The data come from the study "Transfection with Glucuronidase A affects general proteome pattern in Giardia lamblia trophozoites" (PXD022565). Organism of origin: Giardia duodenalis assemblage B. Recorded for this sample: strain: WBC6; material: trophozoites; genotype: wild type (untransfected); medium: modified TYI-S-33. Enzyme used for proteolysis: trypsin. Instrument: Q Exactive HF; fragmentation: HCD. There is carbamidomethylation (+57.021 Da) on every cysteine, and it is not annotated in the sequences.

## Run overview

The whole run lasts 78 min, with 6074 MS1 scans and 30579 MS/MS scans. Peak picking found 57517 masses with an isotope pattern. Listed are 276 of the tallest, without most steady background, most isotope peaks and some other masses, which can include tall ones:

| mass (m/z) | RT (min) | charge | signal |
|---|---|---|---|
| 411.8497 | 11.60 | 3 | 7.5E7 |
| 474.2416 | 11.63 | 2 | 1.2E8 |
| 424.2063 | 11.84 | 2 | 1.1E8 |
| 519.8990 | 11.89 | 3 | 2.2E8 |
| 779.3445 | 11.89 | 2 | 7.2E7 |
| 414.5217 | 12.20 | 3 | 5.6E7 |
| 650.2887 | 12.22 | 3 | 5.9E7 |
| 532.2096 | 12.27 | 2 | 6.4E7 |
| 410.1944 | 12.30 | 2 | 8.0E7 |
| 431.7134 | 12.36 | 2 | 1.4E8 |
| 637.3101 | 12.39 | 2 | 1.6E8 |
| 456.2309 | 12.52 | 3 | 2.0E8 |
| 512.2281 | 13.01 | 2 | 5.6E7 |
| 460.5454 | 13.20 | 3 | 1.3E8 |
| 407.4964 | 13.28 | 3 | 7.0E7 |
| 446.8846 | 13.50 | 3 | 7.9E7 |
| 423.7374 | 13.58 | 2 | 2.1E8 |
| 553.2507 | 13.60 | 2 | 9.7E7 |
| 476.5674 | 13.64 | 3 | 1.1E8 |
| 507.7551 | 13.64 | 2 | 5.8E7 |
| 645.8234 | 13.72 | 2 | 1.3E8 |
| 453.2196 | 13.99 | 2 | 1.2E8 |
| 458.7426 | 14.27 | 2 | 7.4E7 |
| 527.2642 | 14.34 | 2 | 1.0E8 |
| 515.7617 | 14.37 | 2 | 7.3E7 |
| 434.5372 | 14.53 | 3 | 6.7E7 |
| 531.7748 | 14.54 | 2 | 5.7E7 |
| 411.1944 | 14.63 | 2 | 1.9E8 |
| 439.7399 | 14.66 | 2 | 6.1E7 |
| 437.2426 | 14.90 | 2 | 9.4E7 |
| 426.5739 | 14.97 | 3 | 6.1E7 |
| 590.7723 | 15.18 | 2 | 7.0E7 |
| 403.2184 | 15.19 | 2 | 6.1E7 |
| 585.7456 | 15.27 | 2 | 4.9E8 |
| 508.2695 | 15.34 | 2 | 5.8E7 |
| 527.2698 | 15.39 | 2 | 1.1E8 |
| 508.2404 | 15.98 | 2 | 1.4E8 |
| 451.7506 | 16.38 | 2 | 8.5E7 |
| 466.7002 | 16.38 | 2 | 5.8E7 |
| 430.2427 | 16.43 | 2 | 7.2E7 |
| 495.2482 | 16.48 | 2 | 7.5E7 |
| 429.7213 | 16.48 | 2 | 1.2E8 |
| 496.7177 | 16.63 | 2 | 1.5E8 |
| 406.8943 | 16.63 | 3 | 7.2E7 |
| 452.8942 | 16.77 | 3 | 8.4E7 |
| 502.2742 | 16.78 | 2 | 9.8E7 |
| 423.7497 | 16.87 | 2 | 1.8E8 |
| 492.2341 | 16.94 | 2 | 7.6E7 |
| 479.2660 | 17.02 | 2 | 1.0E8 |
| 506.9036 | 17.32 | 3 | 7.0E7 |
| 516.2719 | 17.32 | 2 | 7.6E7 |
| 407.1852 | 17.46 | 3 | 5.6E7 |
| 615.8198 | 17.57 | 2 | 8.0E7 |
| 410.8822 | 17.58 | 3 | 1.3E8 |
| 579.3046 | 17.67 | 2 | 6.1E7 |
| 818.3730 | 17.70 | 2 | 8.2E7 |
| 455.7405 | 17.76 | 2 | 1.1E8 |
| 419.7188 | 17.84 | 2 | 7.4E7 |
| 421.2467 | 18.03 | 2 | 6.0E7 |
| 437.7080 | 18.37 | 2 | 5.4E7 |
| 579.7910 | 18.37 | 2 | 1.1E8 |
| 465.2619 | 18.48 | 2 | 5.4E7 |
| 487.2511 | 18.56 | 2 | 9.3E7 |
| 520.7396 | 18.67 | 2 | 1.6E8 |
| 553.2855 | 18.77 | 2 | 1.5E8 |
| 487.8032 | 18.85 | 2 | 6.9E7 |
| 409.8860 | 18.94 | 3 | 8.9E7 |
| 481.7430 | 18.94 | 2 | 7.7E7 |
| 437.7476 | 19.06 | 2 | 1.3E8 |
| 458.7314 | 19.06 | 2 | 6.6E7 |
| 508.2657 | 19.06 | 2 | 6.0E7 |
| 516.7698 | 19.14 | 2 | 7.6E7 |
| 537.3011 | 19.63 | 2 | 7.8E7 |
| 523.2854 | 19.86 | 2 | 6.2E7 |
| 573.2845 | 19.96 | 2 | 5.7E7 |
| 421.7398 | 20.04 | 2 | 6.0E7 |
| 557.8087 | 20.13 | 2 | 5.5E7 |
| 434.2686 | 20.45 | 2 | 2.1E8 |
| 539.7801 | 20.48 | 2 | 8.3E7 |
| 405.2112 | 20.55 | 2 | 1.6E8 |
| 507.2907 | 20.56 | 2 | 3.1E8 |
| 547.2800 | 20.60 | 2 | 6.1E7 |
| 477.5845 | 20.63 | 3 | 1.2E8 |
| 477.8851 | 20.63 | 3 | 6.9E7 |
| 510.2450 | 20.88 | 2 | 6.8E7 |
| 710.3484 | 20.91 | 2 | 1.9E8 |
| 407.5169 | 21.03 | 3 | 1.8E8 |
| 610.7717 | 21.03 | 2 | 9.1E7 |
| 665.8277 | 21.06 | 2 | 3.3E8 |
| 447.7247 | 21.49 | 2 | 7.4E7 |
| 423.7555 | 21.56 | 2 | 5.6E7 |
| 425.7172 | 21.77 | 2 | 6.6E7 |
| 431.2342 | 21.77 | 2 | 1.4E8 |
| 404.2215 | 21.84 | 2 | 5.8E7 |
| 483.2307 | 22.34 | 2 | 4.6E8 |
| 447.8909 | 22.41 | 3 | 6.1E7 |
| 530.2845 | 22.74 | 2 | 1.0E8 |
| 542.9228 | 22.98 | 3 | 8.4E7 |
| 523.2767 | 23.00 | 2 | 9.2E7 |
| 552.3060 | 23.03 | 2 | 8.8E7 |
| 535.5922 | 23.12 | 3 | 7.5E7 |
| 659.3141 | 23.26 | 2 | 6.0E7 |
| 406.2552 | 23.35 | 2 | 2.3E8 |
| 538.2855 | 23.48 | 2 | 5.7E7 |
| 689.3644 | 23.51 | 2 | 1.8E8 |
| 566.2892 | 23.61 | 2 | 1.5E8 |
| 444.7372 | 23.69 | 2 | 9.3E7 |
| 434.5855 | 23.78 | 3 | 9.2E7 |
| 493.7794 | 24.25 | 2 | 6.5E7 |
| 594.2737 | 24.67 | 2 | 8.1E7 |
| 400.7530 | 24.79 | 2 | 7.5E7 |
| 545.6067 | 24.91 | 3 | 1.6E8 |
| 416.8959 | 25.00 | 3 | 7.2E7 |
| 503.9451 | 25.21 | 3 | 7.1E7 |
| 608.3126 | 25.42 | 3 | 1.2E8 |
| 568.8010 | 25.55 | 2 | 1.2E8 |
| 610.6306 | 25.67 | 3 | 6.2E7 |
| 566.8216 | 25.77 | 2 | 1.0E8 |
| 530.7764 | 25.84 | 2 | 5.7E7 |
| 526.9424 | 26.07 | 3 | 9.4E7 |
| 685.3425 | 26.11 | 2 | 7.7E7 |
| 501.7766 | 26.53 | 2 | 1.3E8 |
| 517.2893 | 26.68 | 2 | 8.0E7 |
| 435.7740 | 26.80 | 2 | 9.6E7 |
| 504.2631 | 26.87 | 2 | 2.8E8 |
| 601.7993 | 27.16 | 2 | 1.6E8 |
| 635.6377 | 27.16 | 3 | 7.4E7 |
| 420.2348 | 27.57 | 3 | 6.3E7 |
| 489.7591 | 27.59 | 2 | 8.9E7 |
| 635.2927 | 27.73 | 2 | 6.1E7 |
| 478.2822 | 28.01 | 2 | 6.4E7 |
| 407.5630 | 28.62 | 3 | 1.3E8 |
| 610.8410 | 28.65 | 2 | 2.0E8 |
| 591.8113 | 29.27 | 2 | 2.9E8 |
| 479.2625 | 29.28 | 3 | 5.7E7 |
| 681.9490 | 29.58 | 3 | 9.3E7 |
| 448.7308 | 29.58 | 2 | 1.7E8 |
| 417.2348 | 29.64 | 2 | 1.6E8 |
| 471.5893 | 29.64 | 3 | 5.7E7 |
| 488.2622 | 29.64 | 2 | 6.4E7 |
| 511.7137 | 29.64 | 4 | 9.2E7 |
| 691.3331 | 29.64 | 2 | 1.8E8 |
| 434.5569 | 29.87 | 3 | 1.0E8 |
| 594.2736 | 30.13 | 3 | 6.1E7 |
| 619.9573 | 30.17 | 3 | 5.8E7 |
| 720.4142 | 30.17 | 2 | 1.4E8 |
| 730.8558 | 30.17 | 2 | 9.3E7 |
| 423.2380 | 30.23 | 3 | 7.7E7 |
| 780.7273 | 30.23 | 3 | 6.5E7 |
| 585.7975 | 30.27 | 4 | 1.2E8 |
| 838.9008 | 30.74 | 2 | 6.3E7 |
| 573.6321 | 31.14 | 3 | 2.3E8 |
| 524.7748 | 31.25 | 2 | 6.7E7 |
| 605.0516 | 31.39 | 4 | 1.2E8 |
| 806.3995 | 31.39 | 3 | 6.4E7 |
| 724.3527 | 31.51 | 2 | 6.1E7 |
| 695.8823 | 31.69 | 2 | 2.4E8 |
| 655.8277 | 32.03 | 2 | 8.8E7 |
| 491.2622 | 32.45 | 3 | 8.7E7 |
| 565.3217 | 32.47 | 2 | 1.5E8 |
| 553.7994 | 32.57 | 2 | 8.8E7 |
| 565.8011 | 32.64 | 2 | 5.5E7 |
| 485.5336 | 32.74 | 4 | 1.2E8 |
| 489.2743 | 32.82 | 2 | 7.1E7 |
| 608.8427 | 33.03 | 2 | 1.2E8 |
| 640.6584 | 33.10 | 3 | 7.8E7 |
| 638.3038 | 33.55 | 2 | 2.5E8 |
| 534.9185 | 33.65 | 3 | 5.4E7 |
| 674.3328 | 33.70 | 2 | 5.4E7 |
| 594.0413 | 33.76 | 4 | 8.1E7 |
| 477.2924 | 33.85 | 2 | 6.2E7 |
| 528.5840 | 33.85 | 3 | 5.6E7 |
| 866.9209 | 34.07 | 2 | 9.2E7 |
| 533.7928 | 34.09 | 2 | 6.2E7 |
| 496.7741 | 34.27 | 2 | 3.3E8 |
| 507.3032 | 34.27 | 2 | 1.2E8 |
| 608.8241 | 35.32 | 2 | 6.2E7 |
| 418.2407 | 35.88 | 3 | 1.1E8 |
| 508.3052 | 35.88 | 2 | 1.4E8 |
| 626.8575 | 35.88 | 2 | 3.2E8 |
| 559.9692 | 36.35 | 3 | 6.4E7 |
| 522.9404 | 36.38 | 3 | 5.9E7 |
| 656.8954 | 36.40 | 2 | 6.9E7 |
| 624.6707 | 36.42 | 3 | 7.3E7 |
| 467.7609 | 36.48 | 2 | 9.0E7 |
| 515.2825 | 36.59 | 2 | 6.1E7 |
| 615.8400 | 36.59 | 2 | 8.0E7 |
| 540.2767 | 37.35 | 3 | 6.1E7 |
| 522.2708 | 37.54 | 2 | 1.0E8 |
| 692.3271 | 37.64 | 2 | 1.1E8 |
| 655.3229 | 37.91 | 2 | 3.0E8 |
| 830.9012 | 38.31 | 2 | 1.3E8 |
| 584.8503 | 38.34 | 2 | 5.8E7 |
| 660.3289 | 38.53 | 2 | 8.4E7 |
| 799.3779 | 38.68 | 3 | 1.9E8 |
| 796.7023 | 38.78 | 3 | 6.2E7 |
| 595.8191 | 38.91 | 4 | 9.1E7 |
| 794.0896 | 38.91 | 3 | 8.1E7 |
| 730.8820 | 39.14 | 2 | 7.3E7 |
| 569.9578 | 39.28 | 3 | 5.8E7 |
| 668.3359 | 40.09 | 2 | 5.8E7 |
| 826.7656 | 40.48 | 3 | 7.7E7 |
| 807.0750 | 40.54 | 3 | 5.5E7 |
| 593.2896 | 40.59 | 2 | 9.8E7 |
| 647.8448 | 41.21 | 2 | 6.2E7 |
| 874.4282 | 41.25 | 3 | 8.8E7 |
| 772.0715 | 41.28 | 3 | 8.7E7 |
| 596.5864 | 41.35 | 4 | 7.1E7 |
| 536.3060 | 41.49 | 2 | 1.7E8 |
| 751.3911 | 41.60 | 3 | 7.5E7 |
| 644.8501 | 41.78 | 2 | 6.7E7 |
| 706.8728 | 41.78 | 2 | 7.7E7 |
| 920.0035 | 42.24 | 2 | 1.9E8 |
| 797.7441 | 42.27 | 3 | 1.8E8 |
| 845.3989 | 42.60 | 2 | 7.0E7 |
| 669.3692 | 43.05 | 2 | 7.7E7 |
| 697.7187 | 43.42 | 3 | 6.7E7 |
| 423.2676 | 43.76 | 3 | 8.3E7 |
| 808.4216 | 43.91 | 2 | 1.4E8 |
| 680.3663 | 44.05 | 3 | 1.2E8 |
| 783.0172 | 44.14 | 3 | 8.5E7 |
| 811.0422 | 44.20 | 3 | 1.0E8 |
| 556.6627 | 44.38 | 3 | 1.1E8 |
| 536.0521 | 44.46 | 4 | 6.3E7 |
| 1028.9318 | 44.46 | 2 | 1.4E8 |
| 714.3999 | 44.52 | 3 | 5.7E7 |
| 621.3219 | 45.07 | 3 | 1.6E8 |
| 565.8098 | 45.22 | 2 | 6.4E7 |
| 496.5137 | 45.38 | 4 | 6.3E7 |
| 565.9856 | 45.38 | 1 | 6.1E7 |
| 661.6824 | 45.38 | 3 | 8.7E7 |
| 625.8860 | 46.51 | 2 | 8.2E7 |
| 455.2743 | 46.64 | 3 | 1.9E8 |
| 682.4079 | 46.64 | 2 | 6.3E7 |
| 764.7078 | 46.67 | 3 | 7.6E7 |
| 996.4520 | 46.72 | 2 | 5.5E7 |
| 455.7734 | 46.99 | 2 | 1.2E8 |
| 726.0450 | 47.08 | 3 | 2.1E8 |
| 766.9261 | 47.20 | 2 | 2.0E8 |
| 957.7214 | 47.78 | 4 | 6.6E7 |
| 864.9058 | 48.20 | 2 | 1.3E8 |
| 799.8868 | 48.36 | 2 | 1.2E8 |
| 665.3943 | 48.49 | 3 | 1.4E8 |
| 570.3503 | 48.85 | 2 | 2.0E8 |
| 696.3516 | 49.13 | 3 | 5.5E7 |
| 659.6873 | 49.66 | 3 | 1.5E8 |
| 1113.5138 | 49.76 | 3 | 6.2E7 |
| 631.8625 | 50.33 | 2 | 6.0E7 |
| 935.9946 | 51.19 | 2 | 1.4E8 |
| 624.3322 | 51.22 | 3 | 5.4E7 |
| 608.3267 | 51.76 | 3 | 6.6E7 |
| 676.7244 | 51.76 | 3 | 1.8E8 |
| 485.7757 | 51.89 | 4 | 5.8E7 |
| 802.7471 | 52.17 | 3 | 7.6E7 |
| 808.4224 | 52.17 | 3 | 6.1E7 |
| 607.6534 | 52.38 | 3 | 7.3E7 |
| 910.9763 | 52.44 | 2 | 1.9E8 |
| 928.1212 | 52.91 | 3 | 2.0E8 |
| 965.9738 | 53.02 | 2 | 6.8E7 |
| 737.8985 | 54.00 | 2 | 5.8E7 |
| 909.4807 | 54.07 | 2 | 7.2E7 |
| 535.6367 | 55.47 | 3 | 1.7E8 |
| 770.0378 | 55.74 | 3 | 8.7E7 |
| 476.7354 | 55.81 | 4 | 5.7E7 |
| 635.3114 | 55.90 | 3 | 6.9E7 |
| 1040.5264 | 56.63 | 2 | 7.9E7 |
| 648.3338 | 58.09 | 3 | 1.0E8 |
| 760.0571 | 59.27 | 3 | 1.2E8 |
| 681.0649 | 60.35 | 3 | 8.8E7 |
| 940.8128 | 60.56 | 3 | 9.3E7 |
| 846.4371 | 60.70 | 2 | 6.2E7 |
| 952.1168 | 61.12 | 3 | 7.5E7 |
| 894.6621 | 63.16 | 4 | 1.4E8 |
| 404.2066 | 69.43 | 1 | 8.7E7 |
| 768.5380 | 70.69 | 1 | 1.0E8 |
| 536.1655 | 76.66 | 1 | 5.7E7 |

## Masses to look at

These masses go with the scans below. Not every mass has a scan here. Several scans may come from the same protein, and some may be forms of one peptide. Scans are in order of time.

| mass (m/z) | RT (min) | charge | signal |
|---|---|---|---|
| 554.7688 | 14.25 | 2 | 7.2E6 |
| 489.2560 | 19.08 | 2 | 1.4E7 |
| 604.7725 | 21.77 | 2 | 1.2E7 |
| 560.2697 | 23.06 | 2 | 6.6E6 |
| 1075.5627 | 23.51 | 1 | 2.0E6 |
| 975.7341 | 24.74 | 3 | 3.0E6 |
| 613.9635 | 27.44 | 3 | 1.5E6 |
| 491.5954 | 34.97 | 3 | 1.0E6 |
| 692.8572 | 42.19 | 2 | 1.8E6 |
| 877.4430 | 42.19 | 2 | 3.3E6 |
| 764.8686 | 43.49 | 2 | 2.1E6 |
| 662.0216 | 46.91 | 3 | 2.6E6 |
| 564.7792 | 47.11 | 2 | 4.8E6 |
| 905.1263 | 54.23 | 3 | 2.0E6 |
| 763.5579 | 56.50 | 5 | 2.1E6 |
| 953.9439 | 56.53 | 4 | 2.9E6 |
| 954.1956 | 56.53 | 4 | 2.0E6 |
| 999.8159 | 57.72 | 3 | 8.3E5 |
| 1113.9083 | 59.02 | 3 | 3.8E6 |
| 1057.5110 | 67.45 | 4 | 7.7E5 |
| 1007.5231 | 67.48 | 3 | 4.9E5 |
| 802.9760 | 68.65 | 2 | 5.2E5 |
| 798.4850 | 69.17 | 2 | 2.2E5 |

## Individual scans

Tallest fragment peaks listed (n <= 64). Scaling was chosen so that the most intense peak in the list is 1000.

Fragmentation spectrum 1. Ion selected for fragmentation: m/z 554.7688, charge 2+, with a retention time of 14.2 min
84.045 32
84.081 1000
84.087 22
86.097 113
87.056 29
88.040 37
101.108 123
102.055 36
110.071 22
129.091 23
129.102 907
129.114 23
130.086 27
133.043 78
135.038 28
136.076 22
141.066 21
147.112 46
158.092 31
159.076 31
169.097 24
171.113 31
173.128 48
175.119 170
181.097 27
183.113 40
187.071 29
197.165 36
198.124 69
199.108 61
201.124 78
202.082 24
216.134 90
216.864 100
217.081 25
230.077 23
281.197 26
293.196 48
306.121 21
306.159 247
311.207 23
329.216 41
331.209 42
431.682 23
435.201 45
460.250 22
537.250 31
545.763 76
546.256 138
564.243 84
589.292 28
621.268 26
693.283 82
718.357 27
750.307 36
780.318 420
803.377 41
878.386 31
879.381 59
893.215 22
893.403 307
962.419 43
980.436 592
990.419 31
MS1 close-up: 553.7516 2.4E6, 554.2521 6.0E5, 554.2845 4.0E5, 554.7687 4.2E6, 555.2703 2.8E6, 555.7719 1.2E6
Leading candidate: KSISEEEMR - firm, 99%
Annotated peaks: imm E-H2O = 84.05; imm K-NH3 = 84.08; imm L/I = 86.10; a(1) = 101.11; imm E = 102.06; imm R = 129.11; y(1)-NH3 = 158.09; SI-CO internal = 173.13; y(1) = 175.12; SI-H2O internal = 183.11; b(2)-H2O = 198.12; b(2)-NH3 = 199.11; SI internal = 201.12; b(2) = 216.13; SE internal = 217.08; y(2) = 306.16; b(3)-H2O = 311.21; b(3) = 329.22; y(3) = 435.20; precursor-H2O^2 = 545.76; precursor-NH3^2 = 546.26; y(4) = 564.24; y(5) = 693.28; y(6) = 780.32; b(7) = 803.38; y(7) = 893.40; y(8)-H2O = 962.42; y(8) = 980.44

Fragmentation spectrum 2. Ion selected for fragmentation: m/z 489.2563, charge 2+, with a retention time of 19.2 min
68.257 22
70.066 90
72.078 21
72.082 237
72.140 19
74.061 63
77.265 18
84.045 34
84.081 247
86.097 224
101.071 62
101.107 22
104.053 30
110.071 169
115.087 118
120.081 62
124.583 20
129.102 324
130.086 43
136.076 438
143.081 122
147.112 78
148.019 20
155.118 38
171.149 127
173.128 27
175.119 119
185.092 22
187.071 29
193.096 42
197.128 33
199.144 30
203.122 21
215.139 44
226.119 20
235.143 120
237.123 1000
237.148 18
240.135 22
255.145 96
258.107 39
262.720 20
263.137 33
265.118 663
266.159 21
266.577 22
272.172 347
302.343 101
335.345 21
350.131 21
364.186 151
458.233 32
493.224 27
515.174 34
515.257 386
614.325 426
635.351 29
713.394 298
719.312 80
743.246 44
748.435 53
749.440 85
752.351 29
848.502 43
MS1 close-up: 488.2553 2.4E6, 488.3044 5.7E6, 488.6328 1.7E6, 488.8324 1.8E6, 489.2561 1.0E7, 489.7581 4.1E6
Leading candidate: TYVVGGEPR - firm, 99%
Annotated peaks: imm P = 70.07; imm V = 72.08; a(1) = 74.06; imm E-H2O = 84.05; imm Y = 136.08; VV-CO internal = 171.15; y(1) = 175.12; GE internal = 187.07; VV internal = 199.14; YV-CO internal = 235.14; a(2) = 237.12; y(2)-NH3 = 255.15; YV internal = 263.14; b(2) = 265.12; y(2) = 272.17; b(3) = 364.19; y(4) = 458.23; y(5) = 515.26; y(6) = 614.33; y(7) = 713.39

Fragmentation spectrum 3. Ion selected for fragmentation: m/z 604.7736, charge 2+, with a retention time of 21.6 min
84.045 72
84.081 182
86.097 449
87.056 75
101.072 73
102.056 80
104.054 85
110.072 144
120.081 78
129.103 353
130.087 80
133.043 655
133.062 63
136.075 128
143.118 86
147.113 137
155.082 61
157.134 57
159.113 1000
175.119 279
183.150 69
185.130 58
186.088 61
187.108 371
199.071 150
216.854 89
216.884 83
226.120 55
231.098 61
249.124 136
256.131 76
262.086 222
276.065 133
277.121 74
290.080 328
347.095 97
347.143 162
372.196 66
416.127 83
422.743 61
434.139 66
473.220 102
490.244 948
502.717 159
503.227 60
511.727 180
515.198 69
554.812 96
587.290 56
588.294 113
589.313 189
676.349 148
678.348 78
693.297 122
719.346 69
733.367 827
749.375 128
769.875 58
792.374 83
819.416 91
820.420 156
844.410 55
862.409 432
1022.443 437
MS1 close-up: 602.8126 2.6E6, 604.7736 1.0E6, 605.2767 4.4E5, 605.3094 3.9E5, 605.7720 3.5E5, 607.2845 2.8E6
Leading candidate: SVCEGSVPSMR - firm, 99%
Annotated peaks: imm E-H2O = 84.05; imm E = 102.06; imm M = 104.05; imm C(cam) = 133.04; a(2) = 159.11; y(1) = 175.12; b(2) = 187.11; CE-CO internal = 262.09; CE internal = 290.08; y(4)-NH3 = 473.22; y(4) = 490.24; y(9)-H2O^2 = 502.72; y(9)^2 = 511.73; b(5)-H2O = 515.20; y(5) = 589.31; y(6) = 676.35; y(7) = 733.37; y(8) = 862.41; y(9) = 1022.44

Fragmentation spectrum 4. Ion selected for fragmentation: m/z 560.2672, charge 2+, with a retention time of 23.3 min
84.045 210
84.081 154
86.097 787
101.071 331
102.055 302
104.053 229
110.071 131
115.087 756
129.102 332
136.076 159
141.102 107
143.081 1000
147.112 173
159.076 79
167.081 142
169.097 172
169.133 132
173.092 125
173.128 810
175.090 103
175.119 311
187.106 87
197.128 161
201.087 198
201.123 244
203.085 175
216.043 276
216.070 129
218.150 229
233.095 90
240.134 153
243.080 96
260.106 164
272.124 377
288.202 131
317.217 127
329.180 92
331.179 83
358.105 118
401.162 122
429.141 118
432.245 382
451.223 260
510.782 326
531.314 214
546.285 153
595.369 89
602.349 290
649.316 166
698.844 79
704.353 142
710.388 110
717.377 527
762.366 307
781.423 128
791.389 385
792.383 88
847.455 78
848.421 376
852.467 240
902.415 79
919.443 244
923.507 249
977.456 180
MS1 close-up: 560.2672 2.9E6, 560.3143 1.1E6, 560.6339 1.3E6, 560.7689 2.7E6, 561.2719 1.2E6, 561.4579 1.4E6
Leading candidate: AAEMDAVDVAK - good, 90%
Annotated peaks: imm E-H2O = 84.05; imm K-NH3 = 84.08; imm E = 102.06; imm M = 104.05; a(2) = 115.09; y(1)-H2O = 129.10; b(2) = 143.08; y(1) = 147.11; y(2)-NH3 = 201.12; y(2) = 218.15; b(3) = 272.12; y(3) = 317.22; y(4) = 432.25; y(5) = 531.31; y(6) = 602.35; y(7) = 717.38; y(8) = 848.42; y(9) = 977.46
Probable second peptide in the scan: SIQSSAEELR, 2+, precursor 560.29. Ions: y(1) = 175.12; y(2) = 288.20; b(3) = 329.18; y(4) = 546.29; y(6) = 704.35; y(7) = 791.39; y(8) = 919.44

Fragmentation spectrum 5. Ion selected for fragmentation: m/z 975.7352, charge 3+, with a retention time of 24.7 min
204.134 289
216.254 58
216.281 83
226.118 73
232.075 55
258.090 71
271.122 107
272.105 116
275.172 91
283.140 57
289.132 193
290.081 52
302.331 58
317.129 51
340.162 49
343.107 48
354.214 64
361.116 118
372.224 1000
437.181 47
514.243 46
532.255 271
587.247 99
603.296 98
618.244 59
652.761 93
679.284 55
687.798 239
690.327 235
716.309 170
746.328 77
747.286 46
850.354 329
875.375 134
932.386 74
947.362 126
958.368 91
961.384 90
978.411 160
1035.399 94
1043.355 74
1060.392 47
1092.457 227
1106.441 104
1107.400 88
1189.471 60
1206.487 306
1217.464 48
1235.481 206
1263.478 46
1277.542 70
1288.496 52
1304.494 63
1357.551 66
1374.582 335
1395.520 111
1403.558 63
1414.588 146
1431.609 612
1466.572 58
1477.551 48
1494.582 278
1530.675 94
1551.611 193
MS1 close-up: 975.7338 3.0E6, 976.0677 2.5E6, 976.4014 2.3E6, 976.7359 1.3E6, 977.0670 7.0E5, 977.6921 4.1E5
Leading candidate: CKPCSLECAECVGPANNQCSACPAGK - firm, 99%
Annotated peaks: y(2) = 204.13; GPA internal = 226.12; CA internal = 232.08; PC internal = 258.09; b(2)-H2O = 271.12; b(2)-NH3 = 272.11; y(3) = 275.17; PAN internal = 283.14; b(2) = 289.13; EC internal = 290.08; b(5)^2 = 317.13; GPAN internal = 340.16; ECA-H2O internal = 343.11; y(4)-H2O = 354.21; ECA internal = 361.12; y(4) = 372.22; y(5) = 532.26; PCSLE internal = 587.25; y(6) = 603.30; b(10)^2 = 618.24; y(13)-NH3^2 = 679.28; y(13)^2 = 687.80; y(7) = 690.33; y(14)^2 = 716.31; b(6) = 746.33; y(8) = 850.35; b(7) = 875.38; y(9)-NH3 = 961.38; y(9) = 978.41; b(8) = 1035.40; y(10) = 1092.46; b(9) = 1106.44; y(11)-NH3 = 1189.47; y(11) = 1206.49; b(10)-H2O = 1217.46; b(10) = 1235.48; y(12) = 1277.54; y(13)-NH3 = 1357.55; y(13) = 1374.58; b(11) = 1395.52; y(14)-NH3 = 1414.59; y(14) = 1431.61; b(12)-NH3 = 1477.55; b(12) = 1494.58; y(15) = 1530.68; b(13) = 1551.61

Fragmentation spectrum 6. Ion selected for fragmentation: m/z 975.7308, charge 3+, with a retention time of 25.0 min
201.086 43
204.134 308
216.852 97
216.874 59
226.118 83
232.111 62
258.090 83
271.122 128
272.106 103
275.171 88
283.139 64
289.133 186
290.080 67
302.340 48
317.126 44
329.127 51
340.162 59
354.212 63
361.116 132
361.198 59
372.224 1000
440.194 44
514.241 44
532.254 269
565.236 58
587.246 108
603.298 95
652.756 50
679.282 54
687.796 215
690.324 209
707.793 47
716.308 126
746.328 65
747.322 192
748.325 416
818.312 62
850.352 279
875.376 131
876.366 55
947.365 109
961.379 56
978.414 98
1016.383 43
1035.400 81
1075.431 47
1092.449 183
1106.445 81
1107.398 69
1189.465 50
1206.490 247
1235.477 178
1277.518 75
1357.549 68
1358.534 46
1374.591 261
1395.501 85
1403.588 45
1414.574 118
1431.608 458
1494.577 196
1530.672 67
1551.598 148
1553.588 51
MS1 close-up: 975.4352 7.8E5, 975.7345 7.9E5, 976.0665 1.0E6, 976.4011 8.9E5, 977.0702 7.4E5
The same precursor as scan 5 and at about the same time. Shared peaks include that scan's y(10), y(11), y(12), y(13), y(13)^2, y(14), y(14)^2 and y(15).
Leading candidate: CKPCSLECAECVGPANNQCSACPAGK - firm, 99%
Annotated peaks: AE internal = 201.09; y(2) = 204.13; GPA internal = 226.12; PC internal = 258.09; b(2)-H2O = 271.12; b(2)-NH3 = 272.11; y(3) = 275.17; PAN internal = 283.14; b(2) = 289.13; EC internal = 290.08; b(5)^2 = 317.13; ACP internal = 329.13; GPAN internal = 340.16; y(4)-H2O = 354.21; ECA internal = 361.12; y(4) = 372.22; y(5) = 532.25; PCSLE internal = 587.25; y(6) = 603.30; y(13)-NH3^2 = 679.28; y(13)^2 = 687.80; y(7) = 690.32; y(14)-NH3^2 = 707.79; y(14)^2 = 716.31; b(6) = 746.33; y(8) = 850.35; b(7) = 875.38; y(9)-NH3 = 961.38; y(9) = 978.41; b(8) = 1035.40; y(10)-NH3 = 1075.43; y(10) = 1092.45; b(9) = 1106.45; y(11)-NH3 = 1189.47; y(11) = 1206.49; b(10) = 1235.48; y(12) = 1277.52; y(13)-NH3 = 1357.55; y(13) = 1374.59; b(11) = 1395.50; y(14)-NH3 = 1414.57; y(14) = 1431.61; b(12) = 1494.58; y(15) = 1530.67; b(13) = 1551.60

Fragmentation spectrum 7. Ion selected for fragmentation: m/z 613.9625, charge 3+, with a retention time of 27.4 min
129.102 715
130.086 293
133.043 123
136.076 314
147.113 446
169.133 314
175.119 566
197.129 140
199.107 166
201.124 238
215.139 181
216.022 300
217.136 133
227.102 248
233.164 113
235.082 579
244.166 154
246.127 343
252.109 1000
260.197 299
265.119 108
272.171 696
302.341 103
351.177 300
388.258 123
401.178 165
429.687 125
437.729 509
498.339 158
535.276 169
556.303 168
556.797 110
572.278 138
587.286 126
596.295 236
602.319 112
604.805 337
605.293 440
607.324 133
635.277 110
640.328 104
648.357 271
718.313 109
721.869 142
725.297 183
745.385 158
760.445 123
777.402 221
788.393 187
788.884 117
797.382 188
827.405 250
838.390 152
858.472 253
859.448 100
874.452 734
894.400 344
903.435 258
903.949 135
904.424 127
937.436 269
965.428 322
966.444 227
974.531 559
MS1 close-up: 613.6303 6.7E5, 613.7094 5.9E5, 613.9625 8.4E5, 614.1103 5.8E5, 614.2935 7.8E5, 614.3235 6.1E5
Leading candidate: ERDSFTTGAPELSETAK picked at isotope +1 - firm, 99%
Annotated peaks: y(1)-H2O = 129.10; y(1)-NH3 = 130.09; y(1) = 147.11; y(2)-NH3 = 201.12; b(3) = 401.18; y(8)^2 = 437.73; y(5) = 535.28; b(5) = 635.28; y(6) = 648.36; b(6)-H2O = 718.31; y(7) = 777.40; y(8) = 874.45; b(8) = 894.40; a(9) = 937.44; b(9) = 965.43

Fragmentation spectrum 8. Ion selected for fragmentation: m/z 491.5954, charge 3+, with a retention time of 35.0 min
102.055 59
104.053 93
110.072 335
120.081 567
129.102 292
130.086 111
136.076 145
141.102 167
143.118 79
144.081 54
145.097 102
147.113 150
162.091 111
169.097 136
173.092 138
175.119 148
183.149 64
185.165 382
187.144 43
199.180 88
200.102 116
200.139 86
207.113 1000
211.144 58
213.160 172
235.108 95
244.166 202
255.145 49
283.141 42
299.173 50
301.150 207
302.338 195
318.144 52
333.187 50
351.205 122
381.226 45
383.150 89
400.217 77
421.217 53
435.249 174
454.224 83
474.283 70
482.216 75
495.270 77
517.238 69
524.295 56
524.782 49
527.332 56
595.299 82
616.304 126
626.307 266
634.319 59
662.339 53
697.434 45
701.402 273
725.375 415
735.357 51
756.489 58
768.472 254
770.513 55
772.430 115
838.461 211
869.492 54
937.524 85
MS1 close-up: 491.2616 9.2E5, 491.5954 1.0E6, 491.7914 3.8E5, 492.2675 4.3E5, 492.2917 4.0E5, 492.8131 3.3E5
Leading candidate: no peptide assigned
A peptide near this m/z would explain some peaks: SFTAQVIVMNHPK, 3+, precursor 491.26. Ions: y(1) = 147.11; b(2) = 235.11; y(2) = 244.17; y(3) = 381.23; y(4) = 495.27; y(5) = 626.31; b(6) = 634.32; y(6) = 725.38; y(7) = 838.46; y(8) = 937.52

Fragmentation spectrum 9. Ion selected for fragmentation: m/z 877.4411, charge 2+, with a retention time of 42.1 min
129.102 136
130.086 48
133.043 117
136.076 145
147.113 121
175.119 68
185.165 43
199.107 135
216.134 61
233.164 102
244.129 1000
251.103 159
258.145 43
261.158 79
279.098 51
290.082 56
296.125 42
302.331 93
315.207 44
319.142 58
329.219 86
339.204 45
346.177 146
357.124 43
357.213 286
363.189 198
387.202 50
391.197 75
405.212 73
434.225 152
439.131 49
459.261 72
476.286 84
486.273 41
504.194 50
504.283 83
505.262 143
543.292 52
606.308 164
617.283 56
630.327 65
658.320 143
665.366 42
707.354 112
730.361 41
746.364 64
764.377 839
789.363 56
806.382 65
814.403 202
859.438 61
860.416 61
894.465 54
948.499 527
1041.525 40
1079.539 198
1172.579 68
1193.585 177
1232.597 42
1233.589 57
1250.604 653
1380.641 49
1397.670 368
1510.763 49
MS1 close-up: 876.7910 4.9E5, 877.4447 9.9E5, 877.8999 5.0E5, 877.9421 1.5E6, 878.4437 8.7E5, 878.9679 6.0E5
Leading candidate: SGVLFGNMAIGTTAASEK - firm, 99%
Annotated peaks: y(1)-H2O = 129.10; y(1)-NH3 = 130.09; y(1) = 147.11; a(3) = 216.13; LF-CO internal = 233.16; b(3) = 244.13; y(2)-H2O = 258.15; LF internal = 261.16; FGN internal = 319.14; a(4) = 329.22; b(4)-H2O = 339.20; b(4) = 357.21; y(3) = 363.19; y(4) = 434.23; a(5) = 476.29; b(5)-H2O = 486.27; b(5) = 504.28; y(5) = 505.26; b(6)-H2O = 543.29; y(6) = 606.31; b(7)-NH3 = 658.32; y(7) = 707.35; y(8)-H2O = 746.36; y(8) = 764.38; b(8)-NH3 = 789.36; b(8) = 806.38; y(10) = 948.50; y(11) = 1079.54; y(12) = 1193.59; b(13)-NH3 = 1232.60; y(13)-NH3 = 1233.59; y(13) = 1250.60; y(14)-NH3 = 1380.64; y(14) = 1397.67; y(15) = 1510.76

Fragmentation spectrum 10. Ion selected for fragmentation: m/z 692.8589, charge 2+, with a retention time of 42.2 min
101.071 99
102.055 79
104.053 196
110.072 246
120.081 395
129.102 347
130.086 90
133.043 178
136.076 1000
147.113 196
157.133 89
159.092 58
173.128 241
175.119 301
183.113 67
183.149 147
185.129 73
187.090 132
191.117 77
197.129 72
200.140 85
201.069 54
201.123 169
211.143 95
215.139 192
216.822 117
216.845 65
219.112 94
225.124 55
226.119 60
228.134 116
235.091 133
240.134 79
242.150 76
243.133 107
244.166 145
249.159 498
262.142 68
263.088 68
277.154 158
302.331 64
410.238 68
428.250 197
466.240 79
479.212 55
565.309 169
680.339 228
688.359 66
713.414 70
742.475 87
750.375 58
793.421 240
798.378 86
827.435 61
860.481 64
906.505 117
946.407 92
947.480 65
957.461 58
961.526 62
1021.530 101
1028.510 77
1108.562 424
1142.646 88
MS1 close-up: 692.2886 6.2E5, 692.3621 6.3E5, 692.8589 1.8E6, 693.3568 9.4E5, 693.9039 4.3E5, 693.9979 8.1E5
Leading candidate: LYSDILDVYQR - firm, 99%
Source protein: Putative Sec23/Sec24 domain protein (QR46_1147, A0A132NXT1)
Annotated peaks: imm Q = 101.07; imm Y = 136.08; y(1) = 175.12; a(2) = 249.16; b(2) = 277.15; y(3) = 466.24; b(4) = 479.21; y(4) = 565.31; y(5) = 680.34; y(6) = 793.42; y(7) = 906.51; y(8) = 1021.53; y(9) = 1108.56

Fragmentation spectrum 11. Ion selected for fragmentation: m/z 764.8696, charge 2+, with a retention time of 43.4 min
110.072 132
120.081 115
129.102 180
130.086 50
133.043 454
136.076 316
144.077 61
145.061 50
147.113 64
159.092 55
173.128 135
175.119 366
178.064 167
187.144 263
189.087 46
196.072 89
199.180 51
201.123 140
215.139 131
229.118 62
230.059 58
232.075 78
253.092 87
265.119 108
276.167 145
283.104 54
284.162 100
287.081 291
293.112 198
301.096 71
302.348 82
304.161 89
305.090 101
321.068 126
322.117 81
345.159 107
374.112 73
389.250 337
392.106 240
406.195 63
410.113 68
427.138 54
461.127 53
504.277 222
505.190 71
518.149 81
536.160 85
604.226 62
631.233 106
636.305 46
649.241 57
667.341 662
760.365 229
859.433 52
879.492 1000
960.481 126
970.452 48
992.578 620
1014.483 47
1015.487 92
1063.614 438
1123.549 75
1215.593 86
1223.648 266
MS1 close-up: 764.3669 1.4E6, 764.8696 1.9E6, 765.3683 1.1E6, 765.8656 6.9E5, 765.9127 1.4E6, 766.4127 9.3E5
Leading candidate: YELYTVPMIDER - good, 95%
Source protein: Putative Sec23/Sec24 domain protein (QR46_1147, A0A132NXT1)
Annotated peaks: imm Y = 136.08; y(1) = 175.12; a(2) = 265.12; b(2) = 293.11; y(2) = 304.16; b(3) = 406.20; y(6) = 760.37; y(7) = 859.43; y(8) = 960.48; y(9) = 1123.55
Probable second peptide in the scan: GSCCALLVYDITR, 2+, precursor 764.37. Ions: b(2) = 145.06; y(2) = 276.17; b(3) = 305.09; y(3) = 389.25; y(4) = 504.28; b(5) = 536.16; b(6) = 649.24; y(5) = 667.34; y(7) = 879.49; y(8) = 992.58; y(9) = 1063.61; y(10) = 1223.65

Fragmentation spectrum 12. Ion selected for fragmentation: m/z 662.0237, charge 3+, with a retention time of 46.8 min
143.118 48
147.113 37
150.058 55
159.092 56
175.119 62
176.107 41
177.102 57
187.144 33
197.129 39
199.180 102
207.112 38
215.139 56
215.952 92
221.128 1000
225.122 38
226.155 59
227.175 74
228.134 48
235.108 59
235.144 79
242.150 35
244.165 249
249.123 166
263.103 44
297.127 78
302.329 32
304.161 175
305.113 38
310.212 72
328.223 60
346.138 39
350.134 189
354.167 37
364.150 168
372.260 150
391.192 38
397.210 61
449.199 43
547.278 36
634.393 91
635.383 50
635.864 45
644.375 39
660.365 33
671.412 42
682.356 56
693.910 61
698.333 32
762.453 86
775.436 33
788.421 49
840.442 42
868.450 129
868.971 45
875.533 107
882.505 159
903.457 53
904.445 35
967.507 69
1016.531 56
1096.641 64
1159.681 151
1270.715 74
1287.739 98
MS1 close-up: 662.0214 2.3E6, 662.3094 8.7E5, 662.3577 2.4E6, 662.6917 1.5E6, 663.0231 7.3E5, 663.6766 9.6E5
Leading candidate: TFDAYVQGNILQYVKPK - firm, 99%
Annotated peaks: y(1) = 147.11; IL-CO internal = 199.18; AY-CO internal = 207.11; a(2) = 221.13; y(2)-H2O = 226.16; IL internal = 227.18; VQ internal = 228.13; AY internal = 235.11; LQ internal = 242.15; y(2) = 244.17; b(2) = 249.12; FD internal = 263.10; b(3)-H2O = 346.14; DAY internal = 350.13; b(3) = 364.15; y(3) = 372.26; DAYV internal = 449.20; y(5) = 634.39; y(11)-NH3^2 = 635.86; y(11)^2 = 644.38; y(12)^2 = 693.91; y(6) = 762.45; y(13)^2 = 775.44; y(7) = 875.53; y(10) = 1159.68; y(11)-NH3 = 1270.72; y(11) = 1287.74

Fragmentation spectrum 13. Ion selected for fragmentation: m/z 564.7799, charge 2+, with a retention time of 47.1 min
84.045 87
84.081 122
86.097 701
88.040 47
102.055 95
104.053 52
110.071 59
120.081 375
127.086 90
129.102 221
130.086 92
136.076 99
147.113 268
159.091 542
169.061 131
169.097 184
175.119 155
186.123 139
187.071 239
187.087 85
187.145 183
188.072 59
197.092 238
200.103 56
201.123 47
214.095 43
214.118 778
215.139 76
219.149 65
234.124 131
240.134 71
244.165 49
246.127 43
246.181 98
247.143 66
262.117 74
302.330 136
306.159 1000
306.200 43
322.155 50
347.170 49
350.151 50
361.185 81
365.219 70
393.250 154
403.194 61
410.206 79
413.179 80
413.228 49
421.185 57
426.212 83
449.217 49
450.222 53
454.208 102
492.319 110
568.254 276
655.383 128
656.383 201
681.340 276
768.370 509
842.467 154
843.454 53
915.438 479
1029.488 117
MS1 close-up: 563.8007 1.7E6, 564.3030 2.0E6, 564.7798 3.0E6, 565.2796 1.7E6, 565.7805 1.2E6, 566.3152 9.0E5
Leading candidate: VNFSIFDMR - firm, 99%
Annotated peaks: imm L/I = 86.10; imm D = 88.04; imm M = 104.05; imm F = 120.08; y(1) = 175.12; a(2) = 186.12; b(2)-NH3 = 197.09; SI internal = 201.12; b(2) = 214.12; NF-CO internal = 234.12; NF internal = 262.12; y(2) = 306.16; b(3) = 361.19; y(3) = 421.19; y(7)-H2O^2 = 449.22; y(4) = 568.25; y(5) = 681.34; y(6) = 768.37; y(7) = 915.44; y(8) = 1029.49

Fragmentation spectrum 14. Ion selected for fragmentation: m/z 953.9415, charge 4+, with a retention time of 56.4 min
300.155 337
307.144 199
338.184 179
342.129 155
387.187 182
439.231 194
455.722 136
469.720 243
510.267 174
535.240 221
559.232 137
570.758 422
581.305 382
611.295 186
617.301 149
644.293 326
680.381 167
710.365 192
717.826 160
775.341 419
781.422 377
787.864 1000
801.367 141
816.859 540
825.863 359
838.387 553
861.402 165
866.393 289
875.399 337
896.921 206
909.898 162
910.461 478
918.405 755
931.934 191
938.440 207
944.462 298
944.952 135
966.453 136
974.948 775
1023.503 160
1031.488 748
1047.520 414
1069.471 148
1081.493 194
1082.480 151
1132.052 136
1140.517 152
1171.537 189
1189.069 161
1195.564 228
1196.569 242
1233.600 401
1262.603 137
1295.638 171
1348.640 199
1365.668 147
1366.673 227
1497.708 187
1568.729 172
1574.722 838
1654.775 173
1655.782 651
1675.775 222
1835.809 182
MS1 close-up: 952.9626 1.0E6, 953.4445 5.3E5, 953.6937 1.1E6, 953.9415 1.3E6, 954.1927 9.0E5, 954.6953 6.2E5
Leading candidate: DALSGKNDHMAFFDTVILCTPEDWHETVAAYTR picked at isotope +2 - firm, 99%
Annotated peaks: b(3) = 300.16; PED internal = 342.13; b(4) = 387.19; y(3) = 439.23; b(9)^2 = 469.72; y(4) = 510.27; b(10)^2 = 535.24; b(11)^2 = 570.76; y(5) = 581.31; y(10)^2 = 617.30; b(12)^2 = 644.29; y(6) = 680.38; b(13)^2 = 717.83; b(14)^2 = 775.34; y(7) = 781.42; y(13)^2 = 787.86; b(8) = 801.37; b(15)-H2O^2 = 816.86; b(15)^2 = 825.86; y(14)^2 = 838.39; b(16)-H2O^2 = 866.39; b(16)^2 = 875.40; y(15)-NH3^2 = 909.90; y(8) = 910.46; y(15)^2 = 918.41; b(17)^2 = 931.93; b(9) = 938.44; y(16)^2 = 974.95; y(17)^2 = 1031.49; y(9) = 1047.52; b(10) = 1069.47; b(11) = 1140.52; y(20)^2 = 1189.07; y(10) = 1233.60; y(21)^2 = 1262.60; y(11) = 1348.64; y(13) = 1574.72; y(14) = 1675.78; y(15) = 1835.81

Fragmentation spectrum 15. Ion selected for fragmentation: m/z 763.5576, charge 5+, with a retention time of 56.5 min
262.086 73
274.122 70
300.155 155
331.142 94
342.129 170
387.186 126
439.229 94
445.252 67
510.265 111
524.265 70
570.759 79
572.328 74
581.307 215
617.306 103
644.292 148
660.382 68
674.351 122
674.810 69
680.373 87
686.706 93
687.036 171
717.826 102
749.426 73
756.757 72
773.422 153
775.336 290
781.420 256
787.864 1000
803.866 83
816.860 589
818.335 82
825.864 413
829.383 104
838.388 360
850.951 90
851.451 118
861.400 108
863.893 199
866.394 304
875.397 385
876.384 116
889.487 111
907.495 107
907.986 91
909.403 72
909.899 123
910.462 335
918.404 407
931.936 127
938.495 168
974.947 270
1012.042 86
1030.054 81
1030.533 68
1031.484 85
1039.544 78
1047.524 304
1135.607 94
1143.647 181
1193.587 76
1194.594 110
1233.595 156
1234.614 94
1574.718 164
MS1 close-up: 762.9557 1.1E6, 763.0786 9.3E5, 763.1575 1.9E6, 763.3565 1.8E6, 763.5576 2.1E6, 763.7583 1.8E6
Leading candidate: DALSGKNDHMAFFDTVILCTPEDWHETVAAYTR picked at isotope +3 - firm, 99%
Annotated peaks: CT internal = 262.09; LC internal = 274.12; b(3) = 300.16; PED internal = 342.13; b(4) = 387.19; y(3) = 439.23; y(4) = 510.27; y(9)^2 = 524.27; b(11)^2 = 570.76; y(5) = 581.31; y(10)^2 = 617.31; b(12)^2 = 644.29; y(11)^2 = 674.81; y(6) = 680.37; b(13)^2 = 717.83; b(14)^2 = 775.34; y(7) = 781.42; y(13)^2 = 787.86; b(15)-H2O^2 = 816.86; b(15)^2 = 825.86; y(14)-H2O^2 = 829.38; y(14)^2 = 838.39; b(16)-H2O^2 = 866.39; b(16)^2 = 875.40; y(15)-H2O^2 = 909.40; y(15)-NH3^2 = 909.90; y(8) = 910.46; y(15)^2 = 918.40; b(17)^2 = 931.94; y(16)^2 = 974.95; y(17)^2 = 1031.48; y(9) = 1047.52; y(10) = 1233.60; y(13) = 1574.72

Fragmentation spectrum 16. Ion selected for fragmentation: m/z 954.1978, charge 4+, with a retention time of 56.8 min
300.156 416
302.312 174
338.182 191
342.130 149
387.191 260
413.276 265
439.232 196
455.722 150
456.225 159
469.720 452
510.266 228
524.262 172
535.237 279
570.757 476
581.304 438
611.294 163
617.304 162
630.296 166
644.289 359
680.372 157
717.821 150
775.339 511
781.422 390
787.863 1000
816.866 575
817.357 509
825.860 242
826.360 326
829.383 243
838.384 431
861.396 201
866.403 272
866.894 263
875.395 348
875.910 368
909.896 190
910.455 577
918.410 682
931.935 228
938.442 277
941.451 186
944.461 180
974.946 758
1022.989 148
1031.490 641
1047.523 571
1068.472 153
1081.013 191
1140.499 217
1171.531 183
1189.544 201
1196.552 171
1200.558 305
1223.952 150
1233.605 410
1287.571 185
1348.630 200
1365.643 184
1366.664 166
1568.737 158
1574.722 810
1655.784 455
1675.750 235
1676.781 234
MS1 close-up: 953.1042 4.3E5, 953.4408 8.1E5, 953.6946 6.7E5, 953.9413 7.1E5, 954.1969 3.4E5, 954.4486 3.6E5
Leading candidate: DALSGKNDHMAFFDTVILCTPEDWHETVAAYTR picked at isotope +3 - firm, 99%
Annotated peaks: b(3) = 300.16; PED internal = 342.13; b(4) = 387.19; y(3) = 439.23; b(9)^2 = 469.72; y(4) = 510.27; y(9)^2 = 524.26; b(10)^2 = 535.24; b(11)^2 = 570.76; y(5) = 581.30; y(10)^2 = 617.30; b(12)^2 = 644.29; y(6) = 680.37; b(13)^2 = 717.82; b(14)^2 = 775.34; y(7) = 781.42; y(13)^2 = 787.86; b(15)-H2O^2 = 816.87; b(15)-NH3^2 = 817.36; b(15)^2 = 825.86; b(15)^2 isotope = 826.36; y(14)-H2O^2 = 829.38; y(14)^2 = 838.38; b(16)-H2O^2 = 866.40; b(16)-NH3^2 = 866.89; b(16)^2 = 875.40; y(15)-NH3^2 = 909.90; y(8) = 910.46; y(15)^2 = 918.41; b(17)^2 = 931.94; b(9) = 938.44; y(16)^2 = 974.95; y(17)-NH3^2 = 1022.99; y(17)^2 = 1031.49; y(9) = 1047.52; y(18)^2 = 1081.01; b(11) = 1140.50; y(10) = 1233.61; b(12) = 1287.57; y(11) = 1348.63; y(13) = 1574.72; y(14) = 1675.75

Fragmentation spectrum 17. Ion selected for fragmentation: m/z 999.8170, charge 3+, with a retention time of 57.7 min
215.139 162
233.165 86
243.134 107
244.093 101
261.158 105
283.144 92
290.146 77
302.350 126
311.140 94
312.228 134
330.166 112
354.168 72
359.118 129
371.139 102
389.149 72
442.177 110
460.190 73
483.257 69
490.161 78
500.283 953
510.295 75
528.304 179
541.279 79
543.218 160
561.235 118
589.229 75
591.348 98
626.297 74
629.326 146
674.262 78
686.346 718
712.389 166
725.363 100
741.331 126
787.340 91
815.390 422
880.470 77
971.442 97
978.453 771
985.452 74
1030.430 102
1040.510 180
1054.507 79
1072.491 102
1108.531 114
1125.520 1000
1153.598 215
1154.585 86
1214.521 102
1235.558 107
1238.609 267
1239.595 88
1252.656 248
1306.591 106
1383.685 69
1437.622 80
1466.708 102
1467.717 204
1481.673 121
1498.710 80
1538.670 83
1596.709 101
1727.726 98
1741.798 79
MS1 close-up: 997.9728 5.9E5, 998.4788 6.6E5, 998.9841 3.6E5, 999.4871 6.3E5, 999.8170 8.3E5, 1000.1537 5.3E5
Leading candidate: VVLTDPSPACIVM[Oxidation]DGGEIFYEGEPIDR picked at isotope +2 - good, 90%
Annotated peaks: LT internal = 215.14; IF-CO internal = 233.17; EI internal = 243.13; GGE internal = 244.09; IF internal = 261.16; FY-CO internal = 283.14; y(2) = 290.15; FY internal = 311.14; b(3) = 312.23; LTD internal = 330.17; DGGE internal = 359.12; y(4)-NH3 = 483.26; y(4) = 500.28; b(5)-H2O = 510.30; b(5) = 528.30; PACIV internal = 541.28; PSPACI internal = 626.30; y(5) = 629.33; y(6) = 686.35; b(7) = 712.39; y(7) = 815.39; b(9) = 880.47; y(8) = 978.45; b(10) = 1040.51; y(9) = 1125.52; b(11) = 1153.60; y(10) = 1238.61; b(12) = 1252.66; y(13) = 1481.67; y(14) = 1596.71

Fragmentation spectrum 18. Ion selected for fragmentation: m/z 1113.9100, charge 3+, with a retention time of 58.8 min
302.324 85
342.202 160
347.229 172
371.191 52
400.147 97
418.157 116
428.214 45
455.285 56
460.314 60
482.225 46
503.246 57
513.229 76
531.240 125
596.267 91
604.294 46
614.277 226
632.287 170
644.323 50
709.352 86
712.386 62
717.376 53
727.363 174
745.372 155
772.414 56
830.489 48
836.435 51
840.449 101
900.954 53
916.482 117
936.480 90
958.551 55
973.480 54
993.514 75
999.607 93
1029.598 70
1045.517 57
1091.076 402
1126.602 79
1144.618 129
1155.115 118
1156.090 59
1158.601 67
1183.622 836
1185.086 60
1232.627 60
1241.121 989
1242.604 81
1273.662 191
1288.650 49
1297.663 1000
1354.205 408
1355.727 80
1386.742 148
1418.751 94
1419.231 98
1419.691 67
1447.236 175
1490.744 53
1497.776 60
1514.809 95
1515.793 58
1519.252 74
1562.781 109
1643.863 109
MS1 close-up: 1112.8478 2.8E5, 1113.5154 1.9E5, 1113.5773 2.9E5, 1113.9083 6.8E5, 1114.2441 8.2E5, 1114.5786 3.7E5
Leading candidate: TLSGSGEIIDGGAPVLAEEIRDIEGSSLNPVSR picked at isotope +1 - firm, 99%
Annotated peaks: IID internal = 342.20; b(5)-H2O = 428.21; b(6) = 503.25; a(7) = 604.29; b(7)-H2O = 614.28; b(7) = 632.29; a(8) = 717.38; b(8)-H2O = 727.36; b(8) = 745.37; y(15)^2 = 836.44; b(9)-H2O = 840.45; y(16)^2 = 900.95; y(9) = 916.48; y(17)^2 = 936.48; b(10) = 973.48; y(10) = 1045.52; b(22)^2 = 1091.08; y(21)^2 = 1126.60; y(22)^2 = 1155.12; y(11) = 1158.60; y(23)^2 = 1183.62; y(24)-NH3^2 = 1232.63; y(24)^2 = 1241.12; y(12) = 1273.66; y(25)-H2O^2 = 1288.65; y(25)^2 = 1297.66; y(26)^2 = 1354.21; y(27)^2 = 1418.75; y(28)^2 = 1447.24; y(29)^2 = 1490.74; y(30)^2 = 1519.25; y(31)^2 = 1562.78

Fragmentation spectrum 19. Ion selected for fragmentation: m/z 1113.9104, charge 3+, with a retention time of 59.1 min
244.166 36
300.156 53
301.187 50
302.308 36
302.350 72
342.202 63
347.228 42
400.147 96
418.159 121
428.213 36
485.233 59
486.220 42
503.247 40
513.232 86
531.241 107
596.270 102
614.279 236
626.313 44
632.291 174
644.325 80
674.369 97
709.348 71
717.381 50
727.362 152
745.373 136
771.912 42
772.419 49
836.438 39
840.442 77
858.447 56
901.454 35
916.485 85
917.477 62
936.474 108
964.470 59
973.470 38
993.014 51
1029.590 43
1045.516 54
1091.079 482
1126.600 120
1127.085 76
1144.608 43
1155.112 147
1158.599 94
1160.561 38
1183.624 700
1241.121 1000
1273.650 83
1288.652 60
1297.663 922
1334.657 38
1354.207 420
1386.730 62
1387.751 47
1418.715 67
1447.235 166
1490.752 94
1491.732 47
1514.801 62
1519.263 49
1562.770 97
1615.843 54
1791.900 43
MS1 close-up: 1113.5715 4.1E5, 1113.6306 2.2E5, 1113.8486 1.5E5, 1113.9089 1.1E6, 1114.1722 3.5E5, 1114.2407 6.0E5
Leading candidate: TLSGSGEIIDGGAPVLAEEIRDIEGSSLNPVSR picked at isotope +1 - firm, 99%
Annotated peaks: GEI internal = 300.16; IID internal = 342.20; b(5)-H2O = 428.21; b(6)-H2O = 485.23; b(6) = 503.25; b(7)-H2O = 614.28; b(7) = 632.29; b(8)-H2O = 727.36; b(8) = 745.37; y(14)^2 = 771.91; y(7) = 772.42; y(15)^2 = 836.44; b(9)-H2O = 840.44; b(9) = 858.45; y(9) = 916.49; y(17)^2 = 936.47; b(10) = 973.47; y(18)^2 = 993.01; y(10) = 1045.52; y(20)^2 = 1091.08; y(21)^2 = 1126.60; y(22)^2 = 1155.11; y(11) = 1158.60; y(23)^2 = 1183.62; y(24)^2 = 1241.12; y(12) = 1273.65; y(25)-H2O^2 = 1288.65; y(25)^2 = 1297.66; y(26)^2 = 1354.21; y(27)^2 = 1418.72; y(28)^2 = 1447.24; y(29)^2 = 1490.75; y(30)^2 = 1519.26; y(31)^2 = 1562.77

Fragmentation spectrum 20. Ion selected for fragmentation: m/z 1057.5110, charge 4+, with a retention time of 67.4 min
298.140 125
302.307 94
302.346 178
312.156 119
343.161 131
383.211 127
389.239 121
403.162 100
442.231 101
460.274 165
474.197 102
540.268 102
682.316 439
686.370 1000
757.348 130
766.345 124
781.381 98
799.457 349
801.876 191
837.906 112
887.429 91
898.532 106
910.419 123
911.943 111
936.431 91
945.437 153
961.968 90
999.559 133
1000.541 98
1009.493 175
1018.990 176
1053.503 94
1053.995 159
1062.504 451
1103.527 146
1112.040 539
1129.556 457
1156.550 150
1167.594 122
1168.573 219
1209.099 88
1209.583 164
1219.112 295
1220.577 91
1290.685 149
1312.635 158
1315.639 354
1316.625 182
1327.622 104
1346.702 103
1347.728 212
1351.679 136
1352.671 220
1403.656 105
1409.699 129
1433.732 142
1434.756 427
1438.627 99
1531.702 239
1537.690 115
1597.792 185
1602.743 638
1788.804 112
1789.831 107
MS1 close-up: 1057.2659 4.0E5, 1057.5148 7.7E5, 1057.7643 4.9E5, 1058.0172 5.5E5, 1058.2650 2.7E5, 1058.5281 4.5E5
Leading candidate: not identified

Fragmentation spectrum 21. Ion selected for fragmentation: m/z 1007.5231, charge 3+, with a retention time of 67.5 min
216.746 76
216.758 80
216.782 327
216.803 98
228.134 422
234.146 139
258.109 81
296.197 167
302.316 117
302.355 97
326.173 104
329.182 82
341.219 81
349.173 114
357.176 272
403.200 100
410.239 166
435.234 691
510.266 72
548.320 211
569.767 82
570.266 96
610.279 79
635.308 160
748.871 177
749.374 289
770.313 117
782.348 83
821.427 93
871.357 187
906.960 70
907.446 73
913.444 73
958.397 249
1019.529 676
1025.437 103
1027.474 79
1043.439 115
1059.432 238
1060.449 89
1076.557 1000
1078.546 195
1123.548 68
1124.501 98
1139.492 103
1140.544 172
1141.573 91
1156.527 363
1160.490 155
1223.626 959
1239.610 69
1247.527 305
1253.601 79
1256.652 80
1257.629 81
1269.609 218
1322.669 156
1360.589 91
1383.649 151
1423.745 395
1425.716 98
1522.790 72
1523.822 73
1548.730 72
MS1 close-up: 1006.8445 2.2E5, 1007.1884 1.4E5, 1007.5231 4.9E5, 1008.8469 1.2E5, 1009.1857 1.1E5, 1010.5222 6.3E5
Leading candidate: VAGEPENNMTLINLVTVFGPTCILPYR picked at isotope +2 - firm, 99%
Source protein: Putative Rho GAP (QR46_3289, A0A132NSS2)
Annotated peaks: b(3) = 228.13; AGE internal = 258.11; a(4) = 329.18; LIN internal = 341.22; b(4) = 357.18; y(3) = 435.23; y(8)^2 = 510.27; y(4) = 548.32; y(6) = 821.43; y(8) = 1019.53; b(10)-H2O = 1025.44; b(10) = 1043.44; y(9) = 1076.56; b(11)-NH3 = 1139.49; b(11) = 1156.53; y(10) = 1223.63; b(12) = 1269.61; y(11) = 1322.67; b(13) = 1383.65; y(12) = 1423.75; y(13) = 1522.79

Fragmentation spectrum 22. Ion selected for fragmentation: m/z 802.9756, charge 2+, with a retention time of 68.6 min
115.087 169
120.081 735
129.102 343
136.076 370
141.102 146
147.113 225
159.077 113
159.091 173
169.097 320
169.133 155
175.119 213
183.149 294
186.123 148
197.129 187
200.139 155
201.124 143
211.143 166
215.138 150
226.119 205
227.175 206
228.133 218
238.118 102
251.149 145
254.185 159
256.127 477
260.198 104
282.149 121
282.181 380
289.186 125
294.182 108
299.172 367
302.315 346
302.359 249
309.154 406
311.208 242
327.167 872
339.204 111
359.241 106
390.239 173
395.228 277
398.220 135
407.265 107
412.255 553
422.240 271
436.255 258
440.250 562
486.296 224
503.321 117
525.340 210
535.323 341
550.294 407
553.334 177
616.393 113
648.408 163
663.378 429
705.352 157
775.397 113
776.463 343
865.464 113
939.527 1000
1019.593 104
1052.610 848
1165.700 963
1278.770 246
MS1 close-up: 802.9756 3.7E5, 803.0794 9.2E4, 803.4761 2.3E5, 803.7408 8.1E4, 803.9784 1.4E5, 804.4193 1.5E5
Leading candidate: TGPAILLYIINFAAK - firm, 99%
Source protein: Putative Rho GAP (QR46_3289, A0A132NSS2)
Annotated peaks: imm F = 120.08; y(1)-H2O = 129.10; imm Y = 136.08; PA-CO internal = 141.10; y(1) = 147.11; b(2) = 159.08; PA internal = 169.10; y(2)-H2O = 200.14; y(2)-NH3 = 201.12; GPA internal = 226.12; IL internal = 227.18; a(3) = 228.13; b(3)-H2O = 238.12; b(3) = 256.13; PAI internal = 282.18; y(3) = 289.19; a(4) = 299.17; b(4)-H2O = 309.15; b(4) = 327.17; GPAI internal = 339.20; LLY internal = 390.24; a(5) = 412.26; b(5)-H2O = 422.24; y(4) = 436.26; b(5) = 440.25; ILLY internal = 503.32; a(6) = 525.34; b(6)-H2O = 535.32; y(5) = 550.29; b(6) = 553.33; b(7)-H2O = 648.41; y(6) = 663.38; y(7) = 776.46; y(8) = 939.53; y(9) = 1052.61; y(10) = 1165.70; y(11) = 1278.77

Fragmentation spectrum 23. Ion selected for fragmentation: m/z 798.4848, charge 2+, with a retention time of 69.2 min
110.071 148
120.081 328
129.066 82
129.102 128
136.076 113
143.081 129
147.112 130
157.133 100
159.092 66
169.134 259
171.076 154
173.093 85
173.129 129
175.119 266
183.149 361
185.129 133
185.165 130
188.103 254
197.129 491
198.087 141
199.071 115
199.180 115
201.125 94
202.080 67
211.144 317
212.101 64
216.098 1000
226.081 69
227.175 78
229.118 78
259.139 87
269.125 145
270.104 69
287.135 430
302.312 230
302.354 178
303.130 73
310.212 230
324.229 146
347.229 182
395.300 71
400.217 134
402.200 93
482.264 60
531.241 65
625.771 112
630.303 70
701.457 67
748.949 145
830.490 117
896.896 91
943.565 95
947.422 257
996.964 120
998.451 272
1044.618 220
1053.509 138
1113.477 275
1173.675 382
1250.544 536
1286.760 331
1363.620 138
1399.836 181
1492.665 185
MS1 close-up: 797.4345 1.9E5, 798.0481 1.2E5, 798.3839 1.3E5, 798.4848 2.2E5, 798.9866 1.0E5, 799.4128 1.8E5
Leading candidate: VPIIETLEQLLSIK - firm, 99%
Annotated peaks: y(1)-H2O = 129.10; y(1) = 147.11; a(2) = 169.13; b(2) = 197.13; b(3) = 310.21; PII internal = 324.23; y(3) = 347.23; y(6) = 701.46; y(13)^2 = 748.95; y(7) = 830.49; y(8) = 943.57; y(9) = 1044.62; y(10) = 1173.68; y(11) = 1286.76; y(12) = 1399.84
Probable second peptide in the scan: NTALVTNSVEIHDSNNMVFMR, 3+, precursor 798.05. Ions: y(1) = 175.12; b(2) = 216.10; b(3) = 287.14; b(4) = 400.22; y(8) = 998.45; y(9) = 1113.48; y(10) = 1250.54; y(11) = 1363.62; y(12) = 1492.67

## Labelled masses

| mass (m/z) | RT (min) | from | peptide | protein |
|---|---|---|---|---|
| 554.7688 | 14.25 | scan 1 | KSISEEEMR | - |
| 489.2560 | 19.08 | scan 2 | TYVVGGEPR | - |
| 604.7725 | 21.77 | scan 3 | SVCEGSVPSMR | - |
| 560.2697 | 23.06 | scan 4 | AAEMDAVDVAK | - |
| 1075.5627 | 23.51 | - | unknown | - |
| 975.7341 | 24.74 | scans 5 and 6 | CKPCSLECAECVGPANNQCSACPAGK | - |
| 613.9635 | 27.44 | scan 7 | ERDSFTTGAPELSETAK picked at isotope +1 | - |
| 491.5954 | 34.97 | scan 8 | unknown | - |
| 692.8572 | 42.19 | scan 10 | LYSDILDVYQR | Putative Sec23/Sec24 domain protein (A0A132NXT1) |
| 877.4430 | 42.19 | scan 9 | SGVLFGNMAIGTTAASEK | - |
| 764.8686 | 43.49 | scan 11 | YELYTVPMIDER | Putative Sec23/Sec24 domain protein (A0A132NXT1) |
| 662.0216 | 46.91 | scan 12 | TFDAYVQGNILQYVKPK | - |
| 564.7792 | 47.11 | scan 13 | VNFSIFDMR | - |
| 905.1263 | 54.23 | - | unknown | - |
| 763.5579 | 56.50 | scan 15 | DALSGKNDHMAFFDTVILCTPEDWHETVAAYTR picked at isotope +3 | - |
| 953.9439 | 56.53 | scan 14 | DALSGKNDHMAFFDTVILCTPEDWHETVAAYTR picked at isotope +2 | - |
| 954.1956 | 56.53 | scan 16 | DALSGKNDHMAFFDTVILCTPEDWHETVAAYTR picked at isotope +3 | - |
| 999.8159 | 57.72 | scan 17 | VVLTDPSPACIVM[Oxidation]DGGEIFYEGEPIDR picked at isotope +2 | - |
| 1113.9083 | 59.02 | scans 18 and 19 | TLSGSGEIIDGGAPVLAEEIRDIEGSSLNPVSR picked at isotope +1 | - |
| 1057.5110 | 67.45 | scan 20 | unknown | - |
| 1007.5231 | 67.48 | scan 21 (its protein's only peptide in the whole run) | VAGEPENNMTLINLVTVFGPTCILPYR picked at isotope +2 | Putative Rho GAP (A0A132NSS2) (rests on one peptide) |
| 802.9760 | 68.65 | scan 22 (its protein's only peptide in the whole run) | TGPAILLYIINFAAK | Putative Rho GAP (A0A132NSS2) (rests on one peptide) |
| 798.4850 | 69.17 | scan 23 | VPIIETLEQLLSIK | - |

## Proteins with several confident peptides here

- Scans 10 and 11: 2 peptides of Putative Sec23/Sec24 domain protein (QR46_1147, A0A132NXT1). These scans cover residues 343-354 and 557-567 of its 971 residues.
- Scans 21 and 22: 2 peptides of Putative Rho GAP (QR46_3289, A0A132NSS2). These scans cover residues 148-174 and 183-197 of its 207 residues.